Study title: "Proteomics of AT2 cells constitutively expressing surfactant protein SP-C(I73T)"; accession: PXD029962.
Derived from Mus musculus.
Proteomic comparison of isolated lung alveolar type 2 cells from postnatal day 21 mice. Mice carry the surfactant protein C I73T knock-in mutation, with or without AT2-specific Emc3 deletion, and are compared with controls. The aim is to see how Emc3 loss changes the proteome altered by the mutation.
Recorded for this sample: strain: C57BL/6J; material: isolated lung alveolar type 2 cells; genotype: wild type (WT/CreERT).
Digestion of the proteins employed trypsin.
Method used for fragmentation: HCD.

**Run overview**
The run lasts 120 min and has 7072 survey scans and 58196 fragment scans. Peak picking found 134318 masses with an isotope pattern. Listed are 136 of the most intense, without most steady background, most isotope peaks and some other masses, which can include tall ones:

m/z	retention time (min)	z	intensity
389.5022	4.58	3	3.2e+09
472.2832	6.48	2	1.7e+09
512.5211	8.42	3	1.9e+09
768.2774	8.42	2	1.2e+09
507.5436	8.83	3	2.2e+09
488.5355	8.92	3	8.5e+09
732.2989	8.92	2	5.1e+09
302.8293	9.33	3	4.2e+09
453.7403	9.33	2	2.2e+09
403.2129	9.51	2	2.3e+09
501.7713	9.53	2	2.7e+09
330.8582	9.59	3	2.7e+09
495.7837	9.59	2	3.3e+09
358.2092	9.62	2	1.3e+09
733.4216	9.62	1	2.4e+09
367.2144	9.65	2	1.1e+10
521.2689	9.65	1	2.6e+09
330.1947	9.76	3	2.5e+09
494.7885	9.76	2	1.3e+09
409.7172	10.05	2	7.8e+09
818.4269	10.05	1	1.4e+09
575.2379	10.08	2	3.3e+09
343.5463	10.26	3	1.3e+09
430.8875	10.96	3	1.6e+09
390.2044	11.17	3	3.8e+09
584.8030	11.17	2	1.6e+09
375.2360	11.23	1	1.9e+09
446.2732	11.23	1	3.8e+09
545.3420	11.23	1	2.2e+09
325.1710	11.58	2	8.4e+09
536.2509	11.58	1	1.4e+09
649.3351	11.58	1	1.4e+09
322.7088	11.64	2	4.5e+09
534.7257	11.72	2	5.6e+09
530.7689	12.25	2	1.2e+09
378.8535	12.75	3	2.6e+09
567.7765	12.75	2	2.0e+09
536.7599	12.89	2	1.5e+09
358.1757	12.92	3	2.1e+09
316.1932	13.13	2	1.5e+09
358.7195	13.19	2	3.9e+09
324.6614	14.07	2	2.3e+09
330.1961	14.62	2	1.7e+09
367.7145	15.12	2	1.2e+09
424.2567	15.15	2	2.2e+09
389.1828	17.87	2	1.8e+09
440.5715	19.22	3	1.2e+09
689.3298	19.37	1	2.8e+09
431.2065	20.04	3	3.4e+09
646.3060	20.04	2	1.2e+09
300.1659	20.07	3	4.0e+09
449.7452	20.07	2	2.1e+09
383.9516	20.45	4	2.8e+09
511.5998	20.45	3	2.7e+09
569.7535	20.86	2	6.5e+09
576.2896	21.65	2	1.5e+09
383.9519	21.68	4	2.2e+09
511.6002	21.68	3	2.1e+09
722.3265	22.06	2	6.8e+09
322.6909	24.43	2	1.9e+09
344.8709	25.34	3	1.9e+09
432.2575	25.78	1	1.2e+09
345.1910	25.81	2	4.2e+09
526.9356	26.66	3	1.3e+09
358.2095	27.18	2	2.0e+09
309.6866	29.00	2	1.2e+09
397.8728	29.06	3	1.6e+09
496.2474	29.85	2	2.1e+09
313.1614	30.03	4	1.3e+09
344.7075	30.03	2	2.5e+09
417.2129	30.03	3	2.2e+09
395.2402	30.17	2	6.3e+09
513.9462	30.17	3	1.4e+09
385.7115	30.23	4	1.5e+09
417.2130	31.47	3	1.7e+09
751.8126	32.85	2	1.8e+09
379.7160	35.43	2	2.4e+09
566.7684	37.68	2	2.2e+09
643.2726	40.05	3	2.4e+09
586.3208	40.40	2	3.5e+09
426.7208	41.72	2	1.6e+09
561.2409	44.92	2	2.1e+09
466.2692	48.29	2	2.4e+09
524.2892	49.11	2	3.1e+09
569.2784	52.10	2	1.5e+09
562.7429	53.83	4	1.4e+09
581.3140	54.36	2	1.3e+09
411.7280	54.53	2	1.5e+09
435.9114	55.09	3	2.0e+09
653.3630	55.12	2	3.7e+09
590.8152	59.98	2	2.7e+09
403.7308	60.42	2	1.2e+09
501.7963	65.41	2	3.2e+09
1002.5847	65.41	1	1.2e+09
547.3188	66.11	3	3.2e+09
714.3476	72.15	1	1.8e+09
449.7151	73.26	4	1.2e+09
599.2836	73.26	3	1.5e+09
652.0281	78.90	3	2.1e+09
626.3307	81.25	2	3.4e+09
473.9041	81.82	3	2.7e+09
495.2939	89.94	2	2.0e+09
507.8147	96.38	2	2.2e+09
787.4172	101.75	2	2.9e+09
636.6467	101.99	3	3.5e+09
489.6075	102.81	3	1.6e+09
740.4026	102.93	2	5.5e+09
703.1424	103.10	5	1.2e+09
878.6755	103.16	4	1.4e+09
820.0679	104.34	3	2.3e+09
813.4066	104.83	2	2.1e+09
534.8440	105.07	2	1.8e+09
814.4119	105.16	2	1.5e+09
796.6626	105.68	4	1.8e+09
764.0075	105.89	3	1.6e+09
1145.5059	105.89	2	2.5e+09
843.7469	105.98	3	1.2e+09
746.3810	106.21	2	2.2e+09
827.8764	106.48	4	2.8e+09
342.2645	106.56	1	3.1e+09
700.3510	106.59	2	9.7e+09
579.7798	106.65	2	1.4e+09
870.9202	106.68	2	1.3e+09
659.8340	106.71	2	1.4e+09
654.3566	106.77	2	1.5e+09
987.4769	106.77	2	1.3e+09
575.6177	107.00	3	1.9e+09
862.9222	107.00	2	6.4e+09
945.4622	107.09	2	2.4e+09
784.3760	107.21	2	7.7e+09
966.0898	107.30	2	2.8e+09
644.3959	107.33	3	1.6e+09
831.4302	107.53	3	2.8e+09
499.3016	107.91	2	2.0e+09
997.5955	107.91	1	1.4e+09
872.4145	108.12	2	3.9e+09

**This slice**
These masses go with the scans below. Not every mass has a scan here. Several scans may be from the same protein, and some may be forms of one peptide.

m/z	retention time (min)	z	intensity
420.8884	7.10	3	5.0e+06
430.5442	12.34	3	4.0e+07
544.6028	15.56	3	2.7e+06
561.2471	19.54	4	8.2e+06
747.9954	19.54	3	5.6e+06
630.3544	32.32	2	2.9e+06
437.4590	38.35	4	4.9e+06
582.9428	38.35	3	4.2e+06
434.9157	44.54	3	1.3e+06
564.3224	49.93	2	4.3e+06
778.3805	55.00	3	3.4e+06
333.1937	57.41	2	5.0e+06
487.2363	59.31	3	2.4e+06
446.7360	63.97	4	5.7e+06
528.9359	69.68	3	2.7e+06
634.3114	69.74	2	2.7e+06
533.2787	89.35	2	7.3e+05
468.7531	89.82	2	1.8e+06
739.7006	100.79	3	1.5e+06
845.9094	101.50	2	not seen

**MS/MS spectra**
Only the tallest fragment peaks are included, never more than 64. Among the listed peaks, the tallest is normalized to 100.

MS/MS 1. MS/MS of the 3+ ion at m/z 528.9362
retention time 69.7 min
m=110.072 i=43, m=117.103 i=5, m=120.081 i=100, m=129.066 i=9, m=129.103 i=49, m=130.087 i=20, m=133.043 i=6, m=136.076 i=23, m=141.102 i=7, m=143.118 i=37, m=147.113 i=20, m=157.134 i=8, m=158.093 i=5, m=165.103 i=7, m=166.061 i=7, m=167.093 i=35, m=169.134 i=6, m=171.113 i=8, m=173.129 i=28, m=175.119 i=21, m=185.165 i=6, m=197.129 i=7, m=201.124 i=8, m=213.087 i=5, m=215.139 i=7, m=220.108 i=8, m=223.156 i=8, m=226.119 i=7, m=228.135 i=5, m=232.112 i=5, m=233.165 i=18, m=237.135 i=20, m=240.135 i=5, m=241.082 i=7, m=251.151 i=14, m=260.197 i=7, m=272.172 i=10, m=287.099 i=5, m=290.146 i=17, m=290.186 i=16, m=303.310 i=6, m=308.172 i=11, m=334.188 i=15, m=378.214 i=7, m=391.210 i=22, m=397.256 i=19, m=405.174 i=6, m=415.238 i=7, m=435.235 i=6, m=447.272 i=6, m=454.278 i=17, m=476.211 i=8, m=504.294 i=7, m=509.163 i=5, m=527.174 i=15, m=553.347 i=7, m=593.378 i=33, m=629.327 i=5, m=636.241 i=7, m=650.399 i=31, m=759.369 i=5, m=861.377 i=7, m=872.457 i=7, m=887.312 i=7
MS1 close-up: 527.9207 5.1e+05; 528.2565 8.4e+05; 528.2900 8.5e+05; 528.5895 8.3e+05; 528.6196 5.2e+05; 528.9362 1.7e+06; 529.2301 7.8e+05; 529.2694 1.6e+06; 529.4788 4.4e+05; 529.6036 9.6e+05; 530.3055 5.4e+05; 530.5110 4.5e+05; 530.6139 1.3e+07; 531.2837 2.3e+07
Candidates, best first:
1. (cam)-LFQEDNGMPVHLK, 20%
2. LFQEDNGMPVH(cam)LK, 20%
Fragment assignments for the leading candidate: y1 +K at 147.11, y2 +L at 260.20, y3 +H at 397.26, y5 +PV at 593.38, b1 +(cam)-L at 171.11, b7 at 861.38, y1-H2O at 129.10, y1-NH3 at 130.09, a1 at 143.12, a2 at 290.19, int DNG at 287.10, int PVH at 334.19, int FQE at 405.17, int PVHL at 447.27, immonium H at 110.07, immonium F at 120.08

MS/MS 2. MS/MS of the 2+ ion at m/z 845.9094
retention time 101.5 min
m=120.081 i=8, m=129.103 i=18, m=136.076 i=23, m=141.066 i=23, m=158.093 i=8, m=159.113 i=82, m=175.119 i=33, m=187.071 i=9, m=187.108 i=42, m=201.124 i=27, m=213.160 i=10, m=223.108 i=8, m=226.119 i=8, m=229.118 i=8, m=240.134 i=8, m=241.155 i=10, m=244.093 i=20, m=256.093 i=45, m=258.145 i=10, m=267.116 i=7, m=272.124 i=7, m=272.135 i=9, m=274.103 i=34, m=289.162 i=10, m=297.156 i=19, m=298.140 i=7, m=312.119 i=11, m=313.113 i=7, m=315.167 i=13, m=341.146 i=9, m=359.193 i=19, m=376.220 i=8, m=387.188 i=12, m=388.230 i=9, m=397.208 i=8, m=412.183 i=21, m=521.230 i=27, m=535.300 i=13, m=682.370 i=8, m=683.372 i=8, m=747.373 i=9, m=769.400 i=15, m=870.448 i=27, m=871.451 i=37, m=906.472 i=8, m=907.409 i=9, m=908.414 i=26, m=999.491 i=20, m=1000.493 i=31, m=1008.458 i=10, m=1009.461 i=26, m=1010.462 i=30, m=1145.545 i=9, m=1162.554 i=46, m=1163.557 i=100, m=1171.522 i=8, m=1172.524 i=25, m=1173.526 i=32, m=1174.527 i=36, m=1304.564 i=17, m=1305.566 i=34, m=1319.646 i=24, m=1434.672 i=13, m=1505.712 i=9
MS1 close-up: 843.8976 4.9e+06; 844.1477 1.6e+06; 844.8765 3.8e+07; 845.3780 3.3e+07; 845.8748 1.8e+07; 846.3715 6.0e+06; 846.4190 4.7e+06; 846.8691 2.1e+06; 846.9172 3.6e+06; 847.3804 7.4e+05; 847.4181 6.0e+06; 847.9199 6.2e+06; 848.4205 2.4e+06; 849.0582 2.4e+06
Candidates, best first:
1. SVADGVYETSFFVNR, 98%
Fragment assignments: y1 +R at 175.12, y2 +N at 289.16, y3 +V at 388.23, y4 +F at 535.30, y5 +F at 682.37, y6 +S at 769.40, y7 +T at 870.45, y8 +E at 999.49, y9 +Y at 1162.55, b2 +SV at 187.11, b3 +A at 258.15, y1-NH3 at 158.09, y2-NH3 at 272.14, b3-H2O at 240.13, b5-H2O at 412.18, a2 at 159.11, int ADG at 244.09, int DGV at 272.12, immonium F at 120.08, immonium Y at 136.08

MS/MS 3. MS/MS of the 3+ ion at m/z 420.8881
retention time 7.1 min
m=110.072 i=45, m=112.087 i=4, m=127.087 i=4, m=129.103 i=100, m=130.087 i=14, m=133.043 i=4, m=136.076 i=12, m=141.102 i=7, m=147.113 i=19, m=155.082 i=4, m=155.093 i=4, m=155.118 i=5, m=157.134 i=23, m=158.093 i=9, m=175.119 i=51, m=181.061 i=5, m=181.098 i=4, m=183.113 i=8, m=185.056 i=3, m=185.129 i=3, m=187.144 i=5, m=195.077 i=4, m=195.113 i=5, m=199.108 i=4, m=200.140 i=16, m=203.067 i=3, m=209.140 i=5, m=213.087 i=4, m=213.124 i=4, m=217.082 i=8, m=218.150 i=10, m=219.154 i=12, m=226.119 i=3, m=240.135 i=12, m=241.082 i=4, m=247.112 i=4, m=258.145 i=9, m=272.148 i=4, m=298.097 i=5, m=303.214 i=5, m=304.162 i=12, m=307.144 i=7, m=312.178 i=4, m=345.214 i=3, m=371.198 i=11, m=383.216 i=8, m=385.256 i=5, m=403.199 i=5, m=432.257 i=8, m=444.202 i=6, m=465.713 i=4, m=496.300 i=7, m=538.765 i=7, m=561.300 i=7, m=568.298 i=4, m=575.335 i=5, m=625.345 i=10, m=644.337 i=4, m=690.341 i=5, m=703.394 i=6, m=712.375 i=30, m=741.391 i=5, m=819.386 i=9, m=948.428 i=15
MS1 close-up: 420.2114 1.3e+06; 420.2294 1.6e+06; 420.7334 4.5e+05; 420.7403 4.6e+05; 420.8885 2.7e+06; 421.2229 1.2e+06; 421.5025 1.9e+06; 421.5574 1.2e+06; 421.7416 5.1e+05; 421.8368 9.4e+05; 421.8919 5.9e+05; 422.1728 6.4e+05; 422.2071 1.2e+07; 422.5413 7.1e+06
Candidates, best first:
1. ALKEEEEKER, 99%
Fragment assignments: y1 +R at 175.12, y2 +E at 304.16, y3 +K at 432.26, y4 +E at 561.30, y5 +E at 690.34, y6 +E at 819.39, y7 +E at 948.43, y8++ +K at 538.77, b2 +AL at 185.13, y1-NH3 at 158.09, y4-H2O++ at 272.15, y7-H2O++ at 465.71, b4-NH3++ at 213.12, a2 at 157.13, immonium R-NH3 at 112.09

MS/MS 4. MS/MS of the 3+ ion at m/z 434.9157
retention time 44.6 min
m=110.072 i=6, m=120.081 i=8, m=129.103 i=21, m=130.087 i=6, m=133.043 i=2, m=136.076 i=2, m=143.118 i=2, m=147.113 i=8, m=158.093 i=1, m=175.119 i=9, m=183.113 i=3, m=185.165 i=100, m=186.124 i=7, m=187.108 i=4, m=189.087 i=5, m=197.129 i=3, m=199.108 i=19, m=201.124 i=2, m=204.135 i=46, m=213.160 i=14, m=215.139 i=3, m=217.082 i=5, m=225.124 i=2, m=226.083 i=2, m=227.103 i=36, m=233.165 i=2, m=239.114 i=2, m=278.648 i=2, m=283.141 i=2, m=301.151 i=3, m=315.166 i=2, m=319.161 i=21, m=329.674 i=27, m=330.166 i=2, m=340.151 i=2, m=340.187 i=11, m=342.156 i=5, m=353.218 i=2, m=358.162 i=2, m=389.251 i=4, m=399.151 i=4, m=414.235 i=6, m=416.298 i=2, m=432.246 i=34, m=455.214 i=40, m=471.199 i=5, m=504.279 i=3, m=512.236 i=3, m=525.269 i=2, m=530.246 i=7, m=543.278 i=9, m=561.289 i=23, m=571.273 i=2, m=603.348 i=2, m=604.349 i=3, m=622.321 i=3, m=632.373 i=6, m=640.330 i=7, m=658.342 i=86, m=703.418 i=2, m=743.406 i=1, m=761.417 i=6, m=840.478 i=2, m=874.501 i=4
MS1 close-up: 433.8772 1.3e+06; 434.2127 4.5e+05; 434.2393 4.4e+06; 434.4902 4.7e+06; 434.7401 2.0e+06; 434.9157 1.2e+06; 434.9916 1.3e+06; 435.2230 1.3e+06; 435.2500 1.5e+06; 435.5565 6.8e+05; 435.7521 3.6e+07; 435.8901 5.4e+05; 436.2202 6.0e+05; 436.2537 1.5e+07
Candidates, best first:
1. LVSELESEKIR, 99%
Fragment assignments: y1 +R at 175.12, y3 +KI at 416.30, y5 +SE at 632.37, y6 +E at 761.42, y7 +L at 874.50, b2 +LV at 213.16, y1-NH3 at 158.09, y6-H2O at 743.41, a2 at 185.17, int SEL at 330.17

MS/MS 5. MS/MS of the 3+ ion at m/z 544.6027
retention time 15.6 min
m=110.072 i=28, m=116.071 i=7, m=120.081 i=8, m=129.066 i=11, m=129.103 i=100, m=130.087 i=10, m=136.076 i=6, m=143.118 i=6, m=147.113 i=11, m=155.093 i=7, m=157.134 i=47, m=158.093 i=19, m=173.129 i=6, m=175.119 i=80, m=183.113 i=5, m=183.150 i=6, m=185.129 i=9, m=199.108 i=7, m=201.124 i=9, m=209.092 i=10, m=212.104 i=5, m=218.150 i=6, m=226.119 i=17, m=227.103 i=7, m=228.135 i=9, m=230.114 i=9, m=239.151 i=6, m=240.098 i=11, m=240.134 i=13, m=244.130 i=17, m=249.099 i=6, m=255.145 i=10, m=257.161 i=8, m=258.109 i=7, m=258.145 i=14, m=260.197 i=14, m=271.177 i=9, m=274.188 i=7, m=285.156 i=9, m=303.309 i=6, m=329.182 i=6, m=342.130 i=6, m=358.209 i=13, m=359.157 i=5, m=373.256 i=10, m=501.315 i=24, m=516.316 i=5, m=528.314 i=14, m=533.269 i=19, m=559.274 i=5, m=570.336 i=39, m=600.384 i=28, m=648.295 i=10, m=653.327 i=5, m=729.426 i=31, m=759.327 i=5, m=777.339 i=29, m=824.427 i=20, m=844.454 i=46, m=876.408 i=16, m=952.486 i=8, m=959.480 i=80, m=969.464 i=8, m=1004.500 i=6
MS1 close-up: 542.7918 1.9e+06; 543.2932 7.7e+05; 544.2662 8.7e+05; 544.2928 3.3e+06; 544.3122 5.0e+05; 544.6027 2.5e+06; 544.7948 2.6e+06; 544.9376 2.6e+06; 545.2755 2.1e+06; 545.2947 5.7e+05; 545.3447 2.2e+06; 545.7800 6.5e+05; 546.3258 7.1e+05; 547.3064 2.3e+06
Candidates, best first:
1. AIEQADKVEDTQER, 99%
Fragment assignments: y1 +R at 175.12, y4 +TQE at 533.27, y5 +D at 648.30, y6 +E at 777.34, y7 +V at 876.41, y8 +K at 1004.50, b2 +AI at 185.13, y1-NH3 at 158.09, y6-H2O at 759.33, a2 at 157.13, int TQE at 359.16

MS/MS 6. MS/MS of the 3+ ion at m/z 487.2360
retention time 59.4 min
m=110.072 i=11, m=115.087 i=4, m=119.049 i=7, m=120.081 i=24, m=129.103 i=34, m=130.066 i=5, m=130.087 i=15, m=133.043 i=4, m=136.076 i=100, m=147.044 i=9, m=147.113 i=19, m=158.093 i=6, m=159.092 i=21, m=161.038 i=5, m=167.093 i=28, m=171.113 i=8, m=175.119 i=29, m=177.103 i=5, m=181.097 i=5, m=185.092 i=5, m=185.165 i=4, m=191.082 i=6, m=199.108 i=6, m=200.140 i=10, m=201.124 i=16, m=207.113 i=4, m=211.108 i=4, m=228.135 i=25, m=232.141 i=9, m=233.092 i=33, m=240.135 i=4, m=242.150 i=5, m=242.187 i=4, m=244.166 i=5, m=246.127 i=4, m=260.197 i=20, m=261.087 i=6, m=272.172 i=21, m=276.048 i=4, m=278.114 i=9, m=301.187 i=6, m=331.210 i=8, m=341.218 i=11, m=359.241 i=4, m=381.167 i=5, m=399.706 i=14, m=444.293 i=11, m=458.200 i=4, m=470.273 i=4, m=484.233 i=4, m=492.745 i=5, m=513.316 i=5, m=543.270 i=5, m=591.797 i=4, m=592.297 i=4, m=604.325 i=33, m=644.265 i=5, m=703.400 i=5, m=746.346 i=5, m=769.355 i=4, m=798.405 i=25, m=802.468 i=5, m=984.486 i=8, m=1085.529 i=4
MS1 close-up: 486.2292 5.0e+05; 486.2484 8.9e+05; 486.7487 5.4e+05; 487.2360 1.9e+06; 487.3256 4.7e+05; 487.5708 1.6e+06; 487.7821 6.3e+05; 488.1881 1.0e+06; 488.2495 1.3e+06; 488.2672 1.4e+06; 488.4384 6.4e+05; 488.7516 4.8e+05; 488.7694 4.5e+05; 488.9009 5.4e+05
Candidates, best first:
1. YNPTWH(cam)C(cam)IVGR, 90%
Fragment assignments: y1 +R at 175.12, y2 +G at 232.14, y3 +V at 331.21, y4 +I at 444.29, y5 +C(cam) at 604.33, y6 +H(cam) at 798.41, y6++ at 399.71, y7 +W at 984.49, y7++ at 492.75, y8 +T at 1085.53, y8++ at 543.27, y9++ +P at 591.80, b2 +YN at 278.11, y1-NH3 at 158.09, y7-NH3++ at 484.23, b2-NH3 at 261.09, b4-H2O at 458.20, int PT-CO at 171.11, int PT-H2O at 181.10, int PT at 199.11, int WH(cam) at 381.17, immonium H at 110.07, immonium C(cam) at 133.04, immonium Y at 136.08, immonium W at 159.09, y9++ M+1 at 592.30

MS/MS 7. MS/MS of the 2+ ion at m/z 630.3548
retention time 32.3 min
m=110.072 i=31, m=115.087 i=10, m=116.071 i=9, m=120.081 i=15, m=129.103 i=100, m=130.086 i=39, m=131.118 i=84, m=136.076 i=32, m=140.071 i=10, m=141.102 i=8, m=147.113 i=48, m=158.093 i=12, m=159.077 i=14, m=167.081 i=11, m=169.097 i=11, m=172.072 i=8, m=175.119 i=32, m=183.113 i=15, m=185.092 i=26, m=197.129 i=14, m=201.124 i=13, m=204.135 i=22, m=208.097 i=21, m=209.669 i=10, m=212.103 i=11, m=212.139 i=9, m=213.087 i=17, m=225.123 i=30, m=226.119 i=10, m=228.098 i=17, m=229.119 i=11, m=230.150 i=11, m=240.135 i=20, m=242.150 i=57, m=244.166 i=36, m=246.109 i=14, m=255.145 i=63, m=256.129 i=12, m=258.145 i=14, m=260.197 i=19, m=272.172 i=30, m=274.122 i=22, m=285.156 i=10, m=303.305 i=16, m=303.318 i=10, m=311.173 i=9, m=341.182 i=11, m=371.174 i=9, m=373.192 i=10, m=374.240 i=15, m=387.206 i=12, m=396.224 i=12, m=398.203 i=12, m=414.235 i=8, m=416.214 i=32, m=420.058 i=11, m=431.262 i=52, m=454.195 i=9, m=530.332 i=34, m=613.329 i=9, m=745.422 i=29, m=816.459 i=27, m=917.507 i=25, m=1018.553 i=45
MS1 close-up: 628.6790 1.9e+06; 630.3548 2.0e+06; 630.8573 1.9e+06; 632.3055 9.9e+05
Candidates, best first:
1. LQTTASQVGNLK, 99%
Fragment assignments: y1 +K at 147.11, y2 +L at 260.20, y3 +N at 374.24, y4 +G at 431.26, y5 +V at 530.33, y7 +SQ at 745.42, y8 +A at 816.46, y9 +T at 917.51, y10 +T at 1018.55, b2 +LQ at 242.15, y1-H2O at 129.10, y1-NH3 at 130.09, y4-NH3 at 414.24, b2-NH3 at 225.12, int QVG at 285.16

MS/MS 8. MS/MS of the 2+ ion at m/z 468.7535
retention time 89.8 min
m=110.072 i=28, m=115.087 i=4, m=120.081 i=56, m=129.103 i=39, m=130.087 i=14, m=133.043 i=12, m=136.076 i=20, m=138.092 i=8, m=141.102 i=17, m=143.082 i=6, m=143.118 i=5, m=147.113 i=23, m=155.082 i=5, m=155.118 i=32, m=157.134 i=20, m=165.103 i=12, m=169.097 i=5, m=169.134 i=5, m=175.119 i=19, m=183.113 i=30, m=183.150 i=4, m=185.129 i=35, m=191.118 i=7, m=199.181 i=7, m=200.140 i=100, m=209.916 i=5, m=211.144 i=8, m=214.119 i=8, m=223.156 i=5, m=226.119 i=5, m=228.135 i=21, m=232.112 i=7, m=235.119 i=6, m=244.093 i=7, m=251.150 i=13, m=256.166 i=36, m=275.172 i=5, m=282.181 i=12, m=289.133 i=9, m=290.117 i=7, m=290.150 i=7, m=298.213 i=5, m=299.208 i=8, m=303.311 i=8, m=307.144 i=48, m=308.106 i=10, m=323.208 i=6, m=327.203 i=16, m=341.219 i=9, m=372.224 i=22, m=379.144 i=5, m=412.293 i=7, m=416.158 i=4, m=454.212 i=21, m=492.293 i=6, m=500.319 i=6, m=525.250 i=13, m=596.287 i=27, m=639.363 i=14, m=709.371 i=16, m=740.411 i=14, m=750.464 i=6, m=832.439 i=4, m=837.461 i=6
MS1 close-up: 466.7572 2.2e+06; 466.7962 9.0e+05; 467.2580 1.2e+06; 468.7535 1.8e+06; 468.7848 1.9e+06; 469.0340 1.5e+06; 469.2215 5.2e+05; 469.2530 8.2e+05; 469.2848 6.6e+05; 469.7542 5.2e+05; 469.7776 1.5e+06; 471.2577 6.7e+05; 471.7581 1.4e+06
Candidates, best first:
1. NLLAAFC(cam)K, 99%
Fragment assignments: y1 +K at 147.11, y2 +C(cam) at 307.14, y3 +F at 454.21, y4 +A at 525.25, y5 +A at 596.29, y6 +L at 709.37, b2 +NL at 228.14, b3 +L at 341.22, y1-H2O at 129.10, y1-NH3 at 130.09, y2-H2O at 289.13, y2-NH3 at 290.12, b3-H2O at 323.21, a2 at 200.14, int AAF at 290.15, int LLA at 298.21, int AFC(cam) at 379.14, immonium F at 120.08, immonium C(cam) at 133.04
Apparently also in the isolation window: LAAAILGGVDQIHIKPGAK, charge 4, m/z 468.78; its peaks: b2 at 185.13, b3 at 256.17, y3 at 275.17, b4 at 327.20, y4 at 372.22, y5 at 500.32, y7 at 750.46

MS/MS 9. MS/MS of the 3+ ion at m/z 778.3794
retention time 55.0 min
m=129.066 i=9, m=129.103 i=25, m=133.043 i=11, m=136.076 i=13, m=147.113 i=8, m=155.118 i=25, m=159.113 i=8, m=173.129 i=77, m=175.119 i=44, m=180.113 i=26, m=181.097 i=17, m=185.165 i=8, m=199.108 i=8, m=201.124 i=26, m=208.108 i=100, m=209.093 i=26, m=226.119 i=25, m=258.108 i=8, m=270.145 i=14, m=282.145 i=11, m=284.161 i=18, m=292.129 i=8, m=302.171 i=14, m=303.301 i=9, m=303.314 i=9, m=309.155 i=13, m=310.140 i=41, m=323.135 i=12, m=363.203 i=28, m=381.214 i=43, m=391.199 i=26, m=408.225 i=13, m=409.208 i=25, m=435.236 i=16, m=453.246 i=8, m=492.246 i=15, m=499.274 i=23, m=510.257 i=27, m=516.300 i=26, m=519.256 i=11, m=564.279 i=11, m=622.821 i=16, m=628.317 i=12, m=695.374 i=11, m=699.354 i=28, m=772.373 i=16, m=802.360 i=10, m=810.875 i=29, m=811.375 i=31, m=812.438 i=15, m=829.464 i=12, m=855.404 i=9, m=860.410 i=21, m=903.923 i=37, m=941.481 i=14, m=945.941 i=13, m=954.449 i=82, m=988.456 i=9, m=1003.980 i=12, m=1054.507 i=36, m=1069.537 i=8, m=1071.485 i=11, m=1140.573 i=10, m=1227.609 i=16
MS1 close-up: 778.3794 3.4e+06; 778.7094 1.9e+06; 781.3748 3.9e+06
Candidates, best first:
1. QPTVTSVC(cam)SESAQELAEGQRR, 99%
Fragment assignments: y1 +R at 175.12, y4 +GQR at 516.30, y7 +LAE at 829.46, y11++ at 622.82, y14++ +C(cam)SE at 810.88, y15++ +V at 860.41, y16++ +S at 903.92, y17++ +T at 954.45, y18++ +V at 1003.98, y19++ +T at 1054.51, b2 +QP at 226.12, y4-NH3 at 499.27, y5-NH3 at 628.32, y6-NH3 at 699.35, y7-NH3 at 812.44, y8-NH3 at 941.48, y9-NH3 at 1069.54, y10-NH3 at 1140.57, y11-NH3 at 1227.61, y14-NH3++ at 802.36, y17-NH3++ at 945.94, b2-H2O at 208.11, b2-NH3 at 209.09, b3-H2O at 309.16, b3-NH3 at 310.14, b4-H2O at 408.23, b4-NH3 at 409.21, b5-NH3 at 510.26, b7-H2O at 695.37, b8-H2O at 855.40, b10-H2O at 1071.49, parent-H2O+++ at 772.37, int TV-CO at 173.13, int PT-H2O at 181.10, int PT at 199.11, int TV at 201.12, int QE at 258.11, int TVT-H2O at 284.16, int TVT at 302.17, immonium C(cam) at 133.04, y14++ M+1 at 811.38

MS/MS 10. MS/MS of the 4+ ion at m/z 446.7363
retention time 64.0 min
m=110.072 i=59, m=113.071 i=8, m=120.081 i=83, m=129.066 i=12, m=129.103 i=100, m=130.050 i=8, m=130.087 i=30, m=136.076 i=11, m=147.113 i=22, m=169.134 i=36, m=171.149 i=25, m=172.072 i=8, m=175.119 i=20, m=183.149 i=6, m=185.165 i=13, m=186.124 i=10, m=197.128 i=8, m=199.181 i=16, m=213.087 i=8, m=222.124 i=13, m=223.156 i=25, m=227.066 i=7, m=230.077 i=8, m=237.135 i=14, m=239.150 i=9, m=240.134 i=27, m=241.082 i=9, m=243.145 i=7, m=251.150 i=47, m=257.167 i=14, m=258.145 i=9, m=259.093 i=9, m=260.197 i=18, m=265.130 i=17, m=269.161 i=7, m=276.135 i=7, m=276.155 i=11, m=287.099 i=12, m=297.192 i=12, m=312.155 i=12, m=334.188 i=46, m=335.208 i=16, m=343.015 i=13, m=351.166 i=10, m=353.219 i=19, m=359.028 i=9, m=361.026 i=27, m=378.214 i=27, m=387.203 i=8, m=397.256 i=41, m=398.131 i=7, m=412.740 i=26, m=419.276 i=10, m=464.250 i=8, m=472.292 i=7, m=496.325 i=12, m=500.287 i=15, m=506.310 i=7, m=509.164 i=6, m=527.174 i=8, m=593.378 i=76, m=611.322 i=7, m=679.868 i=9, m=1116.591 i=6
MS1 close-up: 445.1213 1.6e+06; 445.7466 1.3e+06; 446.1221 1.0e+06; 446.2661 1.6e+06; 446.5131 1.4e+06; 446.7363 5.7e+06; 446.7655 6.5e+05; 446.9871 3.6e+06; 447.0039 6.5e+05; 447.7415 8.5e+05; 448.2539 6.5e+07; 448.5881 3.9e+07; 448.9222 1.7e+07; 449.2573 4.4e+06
Candidates, best first:
1. QKLFQEDNGMPVHLK, 90%
Fragment assignments: y1 +K at 147.11, y2 +L at 260.20, y3 +H at 397.26, y4 +V at 496.33, y5 +P at 593.38, y5++ at 297.19, y1-H2O at 129.10, y1-NH3 at 130.09, b2-H2O at 239.15, b2-NH3 at 240.13, b2-H2O++ at 120.08, b3-NH3 at 353.22, b4-NH3 at 500.29, int DNG at 287.10, int PVH at 334.19, immonium H at 110.07

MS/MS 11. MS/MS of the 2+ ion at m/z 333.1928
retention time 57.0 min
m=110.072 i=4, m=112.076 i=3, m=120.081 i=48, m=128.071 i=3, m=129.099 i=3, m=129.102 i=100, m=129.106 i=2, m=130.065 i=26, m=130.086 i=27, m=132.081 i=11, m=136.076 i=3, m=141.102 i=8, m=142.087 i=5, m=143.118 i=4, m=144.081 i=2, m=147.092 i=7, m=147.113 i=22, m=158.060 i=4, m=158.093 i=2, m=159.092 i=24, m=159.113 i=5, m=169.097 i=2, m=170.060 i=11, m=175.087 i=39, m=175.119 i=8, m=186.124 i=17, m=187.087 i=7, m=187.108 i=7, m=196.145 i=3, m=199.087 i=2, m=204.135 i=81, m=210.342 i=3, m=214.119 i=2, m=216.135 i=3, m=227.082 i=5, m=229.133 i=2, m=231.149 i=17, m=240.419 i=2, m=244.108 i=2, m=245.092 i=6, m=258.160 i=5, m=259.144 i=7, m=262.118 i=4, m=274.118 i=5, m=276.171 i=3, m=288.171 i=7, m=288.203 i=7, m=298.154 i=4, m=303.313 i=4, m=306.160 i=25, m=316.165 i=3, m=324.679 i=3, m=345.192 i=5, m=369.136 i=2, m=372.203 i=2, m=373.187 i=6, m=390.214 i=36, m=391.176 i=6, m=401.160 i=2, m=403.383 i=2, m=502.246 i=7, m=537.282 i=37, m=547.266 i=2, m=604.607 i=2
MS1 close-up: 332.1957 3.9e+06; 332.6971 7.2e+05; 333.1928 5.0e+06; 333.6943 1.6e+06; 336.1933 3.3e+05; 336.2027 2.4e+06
Candidates, best first: not identified

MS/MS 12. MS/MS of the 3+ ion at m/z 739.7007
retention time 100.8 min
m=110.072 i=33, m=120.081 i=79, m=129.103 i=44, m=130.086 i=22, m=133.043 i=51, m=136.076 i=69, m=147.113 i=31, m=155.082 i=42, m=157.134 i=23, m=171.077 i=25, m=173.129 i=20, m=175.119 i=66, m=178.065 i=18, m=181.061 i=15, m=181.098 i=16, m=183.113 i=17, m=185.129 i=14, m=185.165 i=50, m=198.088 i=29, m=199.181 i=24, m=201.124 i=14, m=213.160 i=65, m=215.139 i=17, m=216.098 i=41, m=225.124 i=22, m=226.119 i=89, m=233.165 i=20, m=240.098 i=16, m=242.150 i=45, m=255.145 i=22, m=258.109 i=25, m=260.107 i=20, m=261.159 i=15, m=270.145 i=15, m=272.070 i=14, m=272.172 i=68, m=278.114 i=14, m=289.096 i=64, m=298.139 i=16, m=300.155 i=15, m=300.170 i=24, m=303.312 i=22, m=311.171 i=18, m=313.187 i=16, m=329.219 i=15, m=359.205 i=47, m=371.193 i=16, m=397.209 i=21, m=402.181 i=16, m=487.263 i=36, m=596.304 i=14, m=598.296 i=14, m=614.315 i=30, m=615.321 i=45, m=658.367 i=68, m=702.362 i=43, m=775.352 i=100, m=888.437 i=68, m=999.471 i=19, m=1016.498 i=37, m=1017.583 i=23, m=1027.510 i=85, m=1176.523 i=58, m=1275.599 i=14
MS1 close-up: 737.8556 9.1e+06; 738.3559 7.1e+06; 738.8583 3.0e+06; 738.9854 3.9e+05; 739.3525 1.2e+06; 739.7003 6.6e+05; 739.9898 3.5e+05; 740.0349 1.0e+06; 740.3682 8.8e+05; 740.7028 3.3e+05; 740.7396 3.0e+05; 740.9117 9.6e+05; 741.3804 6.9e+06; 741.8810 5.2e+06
Candidates, best first:
1. ATALQEISQVC(cam)QLC(cam)QQSPR, 99%
Fragment assignments: y1 +R at 175.12, y2 +P at 272.17, y3 +S at 359.21, y4 +Q at 487.26, y5 +Q at 615.32, y6 +C(cam) at 775.35, y7 +L at 888.44, y8 +Q at 1016.50, y9 +C(cam) at 1176.52, y10 +V at 1275.60, b6 at 614.32, y2-NH3 at 255.15, y5-NH3 at 598.30, y8-NH3 at 999.47, b2-H2O at 155.08, b3-H2O at 226.12, b6-H2O at 596.30, int ALQ at 313.19, int LQE at 371.19, int C(cam)QL at 402.18, immonium C(cam) at 133.04

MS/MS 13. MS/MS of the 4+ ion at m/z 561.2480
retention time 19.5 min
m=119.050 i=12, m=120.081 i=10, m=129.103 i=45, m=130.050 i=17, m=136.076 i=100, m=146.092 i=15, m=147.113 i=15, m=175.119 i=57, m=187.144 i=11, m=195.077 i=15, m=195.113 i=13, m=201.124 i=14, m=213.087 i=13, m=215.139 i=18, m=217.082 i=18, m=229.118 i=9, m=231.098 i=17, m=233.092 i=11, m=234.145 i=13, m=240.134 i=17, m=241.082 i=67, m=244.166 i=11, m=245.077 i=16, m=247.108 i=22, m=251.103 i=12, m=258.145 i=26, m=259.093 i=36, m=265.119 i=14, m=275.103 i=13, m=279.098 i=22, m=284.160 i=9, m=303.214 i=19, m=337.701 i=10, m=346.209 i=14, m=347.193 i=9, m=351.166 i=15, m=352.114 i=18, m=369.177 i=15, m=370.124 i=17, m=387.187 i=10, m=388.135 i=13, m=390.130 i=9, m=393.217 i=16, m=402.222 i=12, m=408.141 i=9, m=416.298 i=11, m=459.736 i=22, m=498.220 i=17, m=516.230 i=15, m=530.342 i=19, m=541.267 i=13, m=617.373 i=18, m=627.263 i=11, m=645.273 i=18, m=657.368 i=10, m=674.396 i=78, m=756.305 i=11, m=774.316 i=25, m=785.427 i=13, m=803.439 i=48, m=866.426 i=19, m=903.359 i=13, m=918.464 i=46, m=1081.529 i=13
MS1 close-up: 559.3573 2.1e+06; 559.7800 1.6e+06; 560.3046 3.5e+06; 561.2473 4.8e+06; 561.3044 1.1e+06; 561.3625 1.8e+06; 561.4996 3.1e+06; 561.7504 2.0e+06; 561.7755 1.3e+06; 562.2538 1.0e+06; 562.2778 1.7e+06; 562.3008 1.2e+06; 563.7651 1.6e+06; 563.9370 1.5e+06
Candidates, best first:
1. KEEEEEEEEYDEGSNLKR, 99%
Fragment assignments: y1 +R at 175.12, y2 +K at 303.21, y3 +L at 416.30, y4 +N at 530.34, y5 +S at 617.37, y6 +G at 674.40, y6++ at 337.70, y7 +E at 803.44, y7++ at 402.22, y8 +D at 918.46, y8++ at 459.74, y9 +Y at 1081.53, y9++ at 541.27, b2 +KE at 258.15, b3 +E at 387.19, b4 +E at 516.23, b5 +E at 645.27, b6 +E at 774.32, b7 +E at 903.36, y6-NH3 at 657.37, y7-H2O at 785.43, y7-H2O++ at 393.22, b2-H2O at 240.13, b3-H2O at 369.18, b4-H2O at 498.22, b5-H2O at 627.26, b6-H2O at 756.31, int DE-CO at 217.08, int EE-CO at 231.10, int EE-H2O at 241.08, int DE at 245.08, int YD-CO at 251.10, int EE at 259.09, int YD at 279.10, int EEE-H2O at 370.12, int EEE at 388.14, int EYD-H2O at 390.13, int EYD at 408.14, immonium Y at 136.08

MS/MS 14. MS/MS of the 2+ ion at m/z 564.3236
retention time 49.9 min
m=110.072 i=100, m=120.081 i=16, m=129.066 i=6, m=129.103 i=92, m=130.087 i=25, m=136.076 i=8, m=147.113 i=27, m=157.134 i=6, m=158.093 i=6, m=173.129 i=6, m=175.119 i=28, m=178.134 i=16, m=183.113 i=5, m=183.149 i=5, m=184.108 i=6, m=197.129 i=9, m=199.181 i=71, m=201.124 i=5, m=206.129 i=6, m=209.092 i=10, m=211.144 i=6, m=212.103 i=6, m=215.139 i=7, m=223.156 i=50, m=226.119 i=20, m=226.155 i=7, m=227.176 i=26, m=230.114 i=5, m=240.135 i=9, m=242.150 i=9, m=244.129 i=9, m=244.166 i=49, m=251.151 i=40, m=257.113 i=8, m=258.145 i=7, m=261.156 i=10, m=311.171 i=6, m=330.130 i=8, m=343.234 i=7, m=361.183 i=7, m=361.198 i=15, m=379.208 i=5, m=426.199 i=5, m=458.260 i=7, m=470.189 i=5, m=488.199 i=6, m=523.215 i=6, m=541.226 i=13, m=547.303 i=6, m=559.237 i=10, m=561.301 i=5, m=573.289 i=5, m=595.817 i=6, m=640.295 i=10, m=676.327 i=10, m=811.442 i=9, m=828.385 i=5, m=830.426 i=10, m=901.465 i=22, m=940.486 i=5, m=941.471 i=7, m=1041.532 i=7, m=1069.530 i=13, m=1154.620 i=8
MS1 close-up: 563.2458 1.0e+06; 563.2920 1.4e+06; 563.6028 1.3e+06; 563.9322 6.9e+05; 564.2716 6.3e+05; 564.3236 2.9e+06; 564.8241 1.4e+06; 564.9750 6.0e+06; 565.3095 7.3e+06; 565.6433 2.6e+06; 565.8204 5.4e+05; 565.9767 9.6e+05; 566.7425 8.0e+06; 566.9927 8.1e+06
Candidates, best first:
1. ILAGTVDDVPK, 99%
Fragment assignments: y1 +K at 147.11, y2 +P at 244.17, y3 +V at 343.23, y4 +D at 458.26, y5 +D at 573.29, y8 +GTV at 830.43, y9 +A at 901.47, b2 +IL at 227.18, y1-H2O at 129.10, y1-NH3 at 130.09, y2-H2O at 226.16, a2 at 199.18, int AGT-H2O at 212.10, int AGT at 230.11, int GTV-H2O at 240.14, int LAG at 242.15, int GTV at 258.15, int VDD at 330.13

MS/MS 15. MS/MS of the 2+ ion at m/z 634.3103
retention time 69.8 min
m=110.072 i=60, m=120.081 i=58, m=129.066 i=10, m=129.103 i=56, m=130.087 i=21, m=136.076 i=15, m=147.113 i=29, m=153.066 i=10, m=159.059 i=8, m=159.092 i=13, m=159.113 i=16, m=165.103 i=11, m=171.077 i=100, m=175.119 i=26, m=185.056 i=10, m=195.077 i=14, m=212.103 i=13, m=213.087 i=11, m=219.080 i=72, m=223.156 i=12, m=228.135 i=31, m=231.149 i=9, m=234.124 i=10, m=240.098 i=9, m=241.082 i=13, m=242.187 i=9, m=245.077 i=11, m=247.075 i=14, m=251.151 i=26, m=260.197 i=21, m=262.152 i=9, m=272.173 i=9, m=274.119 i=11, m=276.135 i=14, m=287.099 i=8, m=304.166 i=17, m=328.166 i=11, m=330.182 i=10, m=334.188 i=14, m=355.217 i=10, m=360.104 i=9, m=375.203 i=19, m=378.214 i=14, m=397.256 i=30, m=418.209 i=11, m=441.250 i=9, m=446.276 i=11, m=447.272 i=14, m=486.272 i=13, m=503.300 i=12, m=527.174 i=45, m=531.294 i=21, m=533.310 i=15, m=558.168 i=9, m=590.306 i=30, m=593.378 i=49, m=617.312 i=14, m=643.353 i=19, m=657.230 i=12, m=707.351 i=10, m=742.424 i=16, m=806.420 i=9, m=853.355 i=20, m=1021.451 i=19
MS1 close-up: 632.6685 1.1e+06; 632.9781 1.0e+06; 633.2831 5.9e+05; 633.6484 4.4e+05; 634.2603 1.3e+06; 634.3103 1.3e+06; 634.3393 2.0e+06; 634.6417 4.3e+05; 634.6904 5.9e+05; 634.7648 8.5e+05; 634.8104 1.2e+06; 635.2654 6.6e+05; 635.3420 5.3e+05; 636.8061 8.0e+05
Against scan 10, this peptide measures about 516.31 Da lighter. The peaks in common include that scan's y1, y2, y3 and y5.
Candidates, best first:
1. QEDNGMPVHLK, 90%
Fragment assignments: y1 +K at 147.11, y2 +L at 260.20, y3 +H at 397.26, y5 +PV at 593.38, y1-H2O at 129.10, y1-NH3 at 130.09, y2-H2O at 242.19, b2-H2O at 240.10, b2-NH3 at 241.08, b5-NH3 at 527.17, b6-H2O at 657.23, b8-H2O at 853.36, int DNG at 287.10, int PVH at 334.19, int PVHL at 447.27, immonium H at 110.07

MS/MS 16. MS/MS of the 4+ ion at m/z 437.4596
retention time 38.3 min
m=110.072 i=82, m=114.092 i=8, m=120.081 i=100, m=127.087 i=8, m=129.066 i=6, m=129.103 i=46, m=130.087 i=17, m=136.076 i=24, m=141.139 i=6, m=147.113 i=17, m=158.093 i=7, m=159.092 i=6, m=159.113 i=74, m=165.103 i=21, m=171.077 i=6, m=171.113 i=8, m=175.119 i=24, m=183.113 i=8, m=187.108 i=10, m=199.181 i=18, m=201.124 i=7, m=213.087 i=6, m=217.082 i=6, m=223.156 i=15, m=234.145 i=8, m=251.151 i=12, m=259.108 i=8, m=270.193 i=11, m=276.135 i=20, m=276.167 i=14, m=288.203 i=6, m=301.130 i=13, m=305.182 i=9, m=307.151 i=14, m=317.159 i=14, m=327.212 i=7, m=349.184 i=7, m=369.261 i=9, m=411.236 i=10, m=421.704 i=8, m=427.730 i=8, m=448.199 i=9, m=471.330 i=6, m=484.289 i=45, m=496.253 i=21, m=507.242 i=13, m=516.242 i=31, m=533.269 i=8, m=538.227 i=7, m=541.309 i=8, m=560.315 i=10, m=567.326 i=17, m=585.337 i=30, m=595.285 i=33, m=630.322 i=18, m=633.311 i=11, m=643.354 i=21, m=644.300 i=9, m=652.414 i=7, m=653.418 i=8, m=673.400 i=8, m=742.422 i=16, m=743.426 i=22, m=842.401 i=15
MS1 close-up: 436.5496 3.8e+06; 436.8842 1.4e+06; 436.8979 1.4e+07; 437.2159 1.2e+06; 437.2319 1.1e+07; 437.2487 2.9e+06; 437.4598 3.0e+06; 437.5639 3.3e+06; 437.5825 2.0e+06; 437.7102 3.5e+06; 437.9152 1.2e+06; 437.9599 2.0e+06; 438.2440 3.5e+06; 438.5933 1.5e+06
Candidates, best first:
1. NTEFYHIPTHSDASK, 90%
Fragment assignments: y1 +K at 147.11, y2 +S at 234.15, y3 +A at 305.18, y5 +SD at 507.24, y6 +H at 644.30, y8 +PT at 842.40, y8++ at 421.70, y1-H2O at 129.10, y1-NH3 at 130.09, int FYH at 448.20, int PTHSD at 538.23, immonium H at 110.07, immonium F at 120.08, immonium Y at 136.08

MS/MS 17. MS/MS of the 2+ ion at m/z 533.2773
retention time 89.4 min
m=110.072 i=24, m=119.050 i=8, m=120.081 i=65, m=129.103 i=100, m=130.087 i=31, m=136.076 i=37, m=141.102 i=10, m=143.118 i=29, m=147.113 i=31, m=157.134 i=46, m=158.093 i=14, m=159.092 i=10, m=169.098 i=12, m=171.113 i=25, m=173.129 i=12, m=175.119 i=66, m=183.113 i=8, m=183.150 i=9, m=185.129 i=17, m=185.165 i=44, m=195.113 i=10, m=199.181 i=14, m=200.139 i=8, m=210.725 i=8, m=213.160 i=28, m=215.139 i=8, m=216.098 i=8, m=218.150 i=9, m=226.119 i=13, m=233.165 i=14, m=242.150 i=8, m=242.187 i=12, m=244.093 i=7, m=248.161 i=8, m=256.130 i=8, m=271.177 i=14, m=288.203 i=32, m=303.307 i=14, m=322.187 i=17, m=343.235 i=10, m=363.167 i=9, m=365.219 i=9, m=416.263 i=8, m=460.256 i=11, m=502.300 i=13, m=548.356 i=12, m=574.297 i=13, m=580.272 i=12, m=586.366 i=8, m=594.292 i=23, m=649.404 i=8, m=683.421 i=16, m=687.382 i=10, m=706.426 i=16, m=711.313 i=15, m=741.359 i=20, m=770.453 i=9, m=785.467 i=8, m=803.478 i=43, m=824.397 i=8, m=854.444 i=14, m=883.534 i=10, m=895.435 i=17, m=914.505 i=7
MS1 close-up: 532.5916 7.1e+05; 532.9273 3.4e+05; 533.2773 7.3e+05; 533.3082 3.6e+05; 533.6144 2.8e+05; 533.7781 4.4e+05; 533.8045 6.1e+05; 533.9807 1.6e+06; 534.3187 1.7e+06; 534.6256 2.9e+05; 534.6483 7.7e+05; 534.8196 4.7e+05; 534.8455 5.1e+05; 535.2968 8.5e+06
Candidates, best first:
1. AVALMEEFR, 99%
Fragment assignments: y1 +R at 175.12, y2 +F at 322.19, y4 +EE at 580.27, y5 +M at 711.31, y6 +L at 824.40, y7 +A at 895.44, b2 +AV at 171.11, b3 +A at 242.15, y1-NH3 at 158.09, a2 at 143.12, immonium F at 120.08

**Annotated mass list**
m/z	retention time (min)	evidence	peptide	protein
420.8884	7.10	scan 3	ALKEEEEKER	Rrm1
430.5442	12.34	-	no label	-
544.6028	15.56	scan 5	AIEQADKVEDTQER	Dnah11
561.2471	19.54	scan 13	KEEEEEEEEYDEGSNLKR	Mlec
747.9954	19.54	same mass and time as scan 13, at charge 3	KEEEEEEEEYDEGSNLKR	Mlec
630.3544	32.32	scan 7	LQTTASQVGNLK	Dnah11
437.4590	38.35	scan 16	NTEFYHIPTHSDASK	Pdlim5
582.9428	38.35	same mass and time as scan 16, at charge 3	NTEFYHIPTHSDASK	Pdlim5
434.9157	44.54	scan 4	LVSELESEKIR	Dnah11
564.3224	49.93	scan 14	ILAGTVDDVPK	Mlec
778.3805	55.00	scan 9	QPTVTSVC(cam)SESAQELAEGQRR	Pdlim5
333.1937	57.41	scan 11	no label	-
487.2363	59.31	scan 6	YNPTWH(cam)C(cam)IVGR	Dynll2 (or a close relative)
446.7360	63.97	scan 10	QKLFQEDNGMPVHLK	Cox7a2
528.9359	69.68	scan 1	(cam)-LFQEDNGMPVHLK (only a guess)	Cox7a2, if the peptide is right
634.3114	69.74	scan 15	QEDNGMPVHLK	Cox7a2
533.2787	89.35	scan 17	AVALMEEFR	Dnah11
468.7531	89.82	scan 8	NLLAAFC(cam)K	Stag2
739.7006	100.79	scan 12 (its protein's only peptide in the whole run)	ATALQEISQVC(cam)QLC(cam)QQSPR	Mau2 (rests on one peptide)
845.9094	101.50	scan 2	SVADGVYETSFFVNR	H2-Aa

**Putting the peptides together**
- Scans 4, 5, 7 and 17: 4 peptides of Dynein axonemal heavy chain 11 (Dnah11, E9Q7N9). These scans cover residues 3078-3089, 3354-3364, 3715-3728 and 3805-3813 of its 4488 residues.
- Scans 9 and 16: 2 peptides of PDZ and LIM domain protein 5 (Pdlim5, Q8CI51). These scans cover residues 206-226 and 247-261 of its 591 residues.
- Scans 10 and 15: 2 peptides of Cytochrome c oxidase subunit 7A2, mitochondrial (Cox7a2, P48771). These scans cover residues 32-46 of its 83 residues. Scan 1 may belong here too.
- Scans 13 and 14: 2 peptides of Malectin (Mlec, Q6ZQI3). These scans cover residues 209-219 and 229-246 of its 291 residues.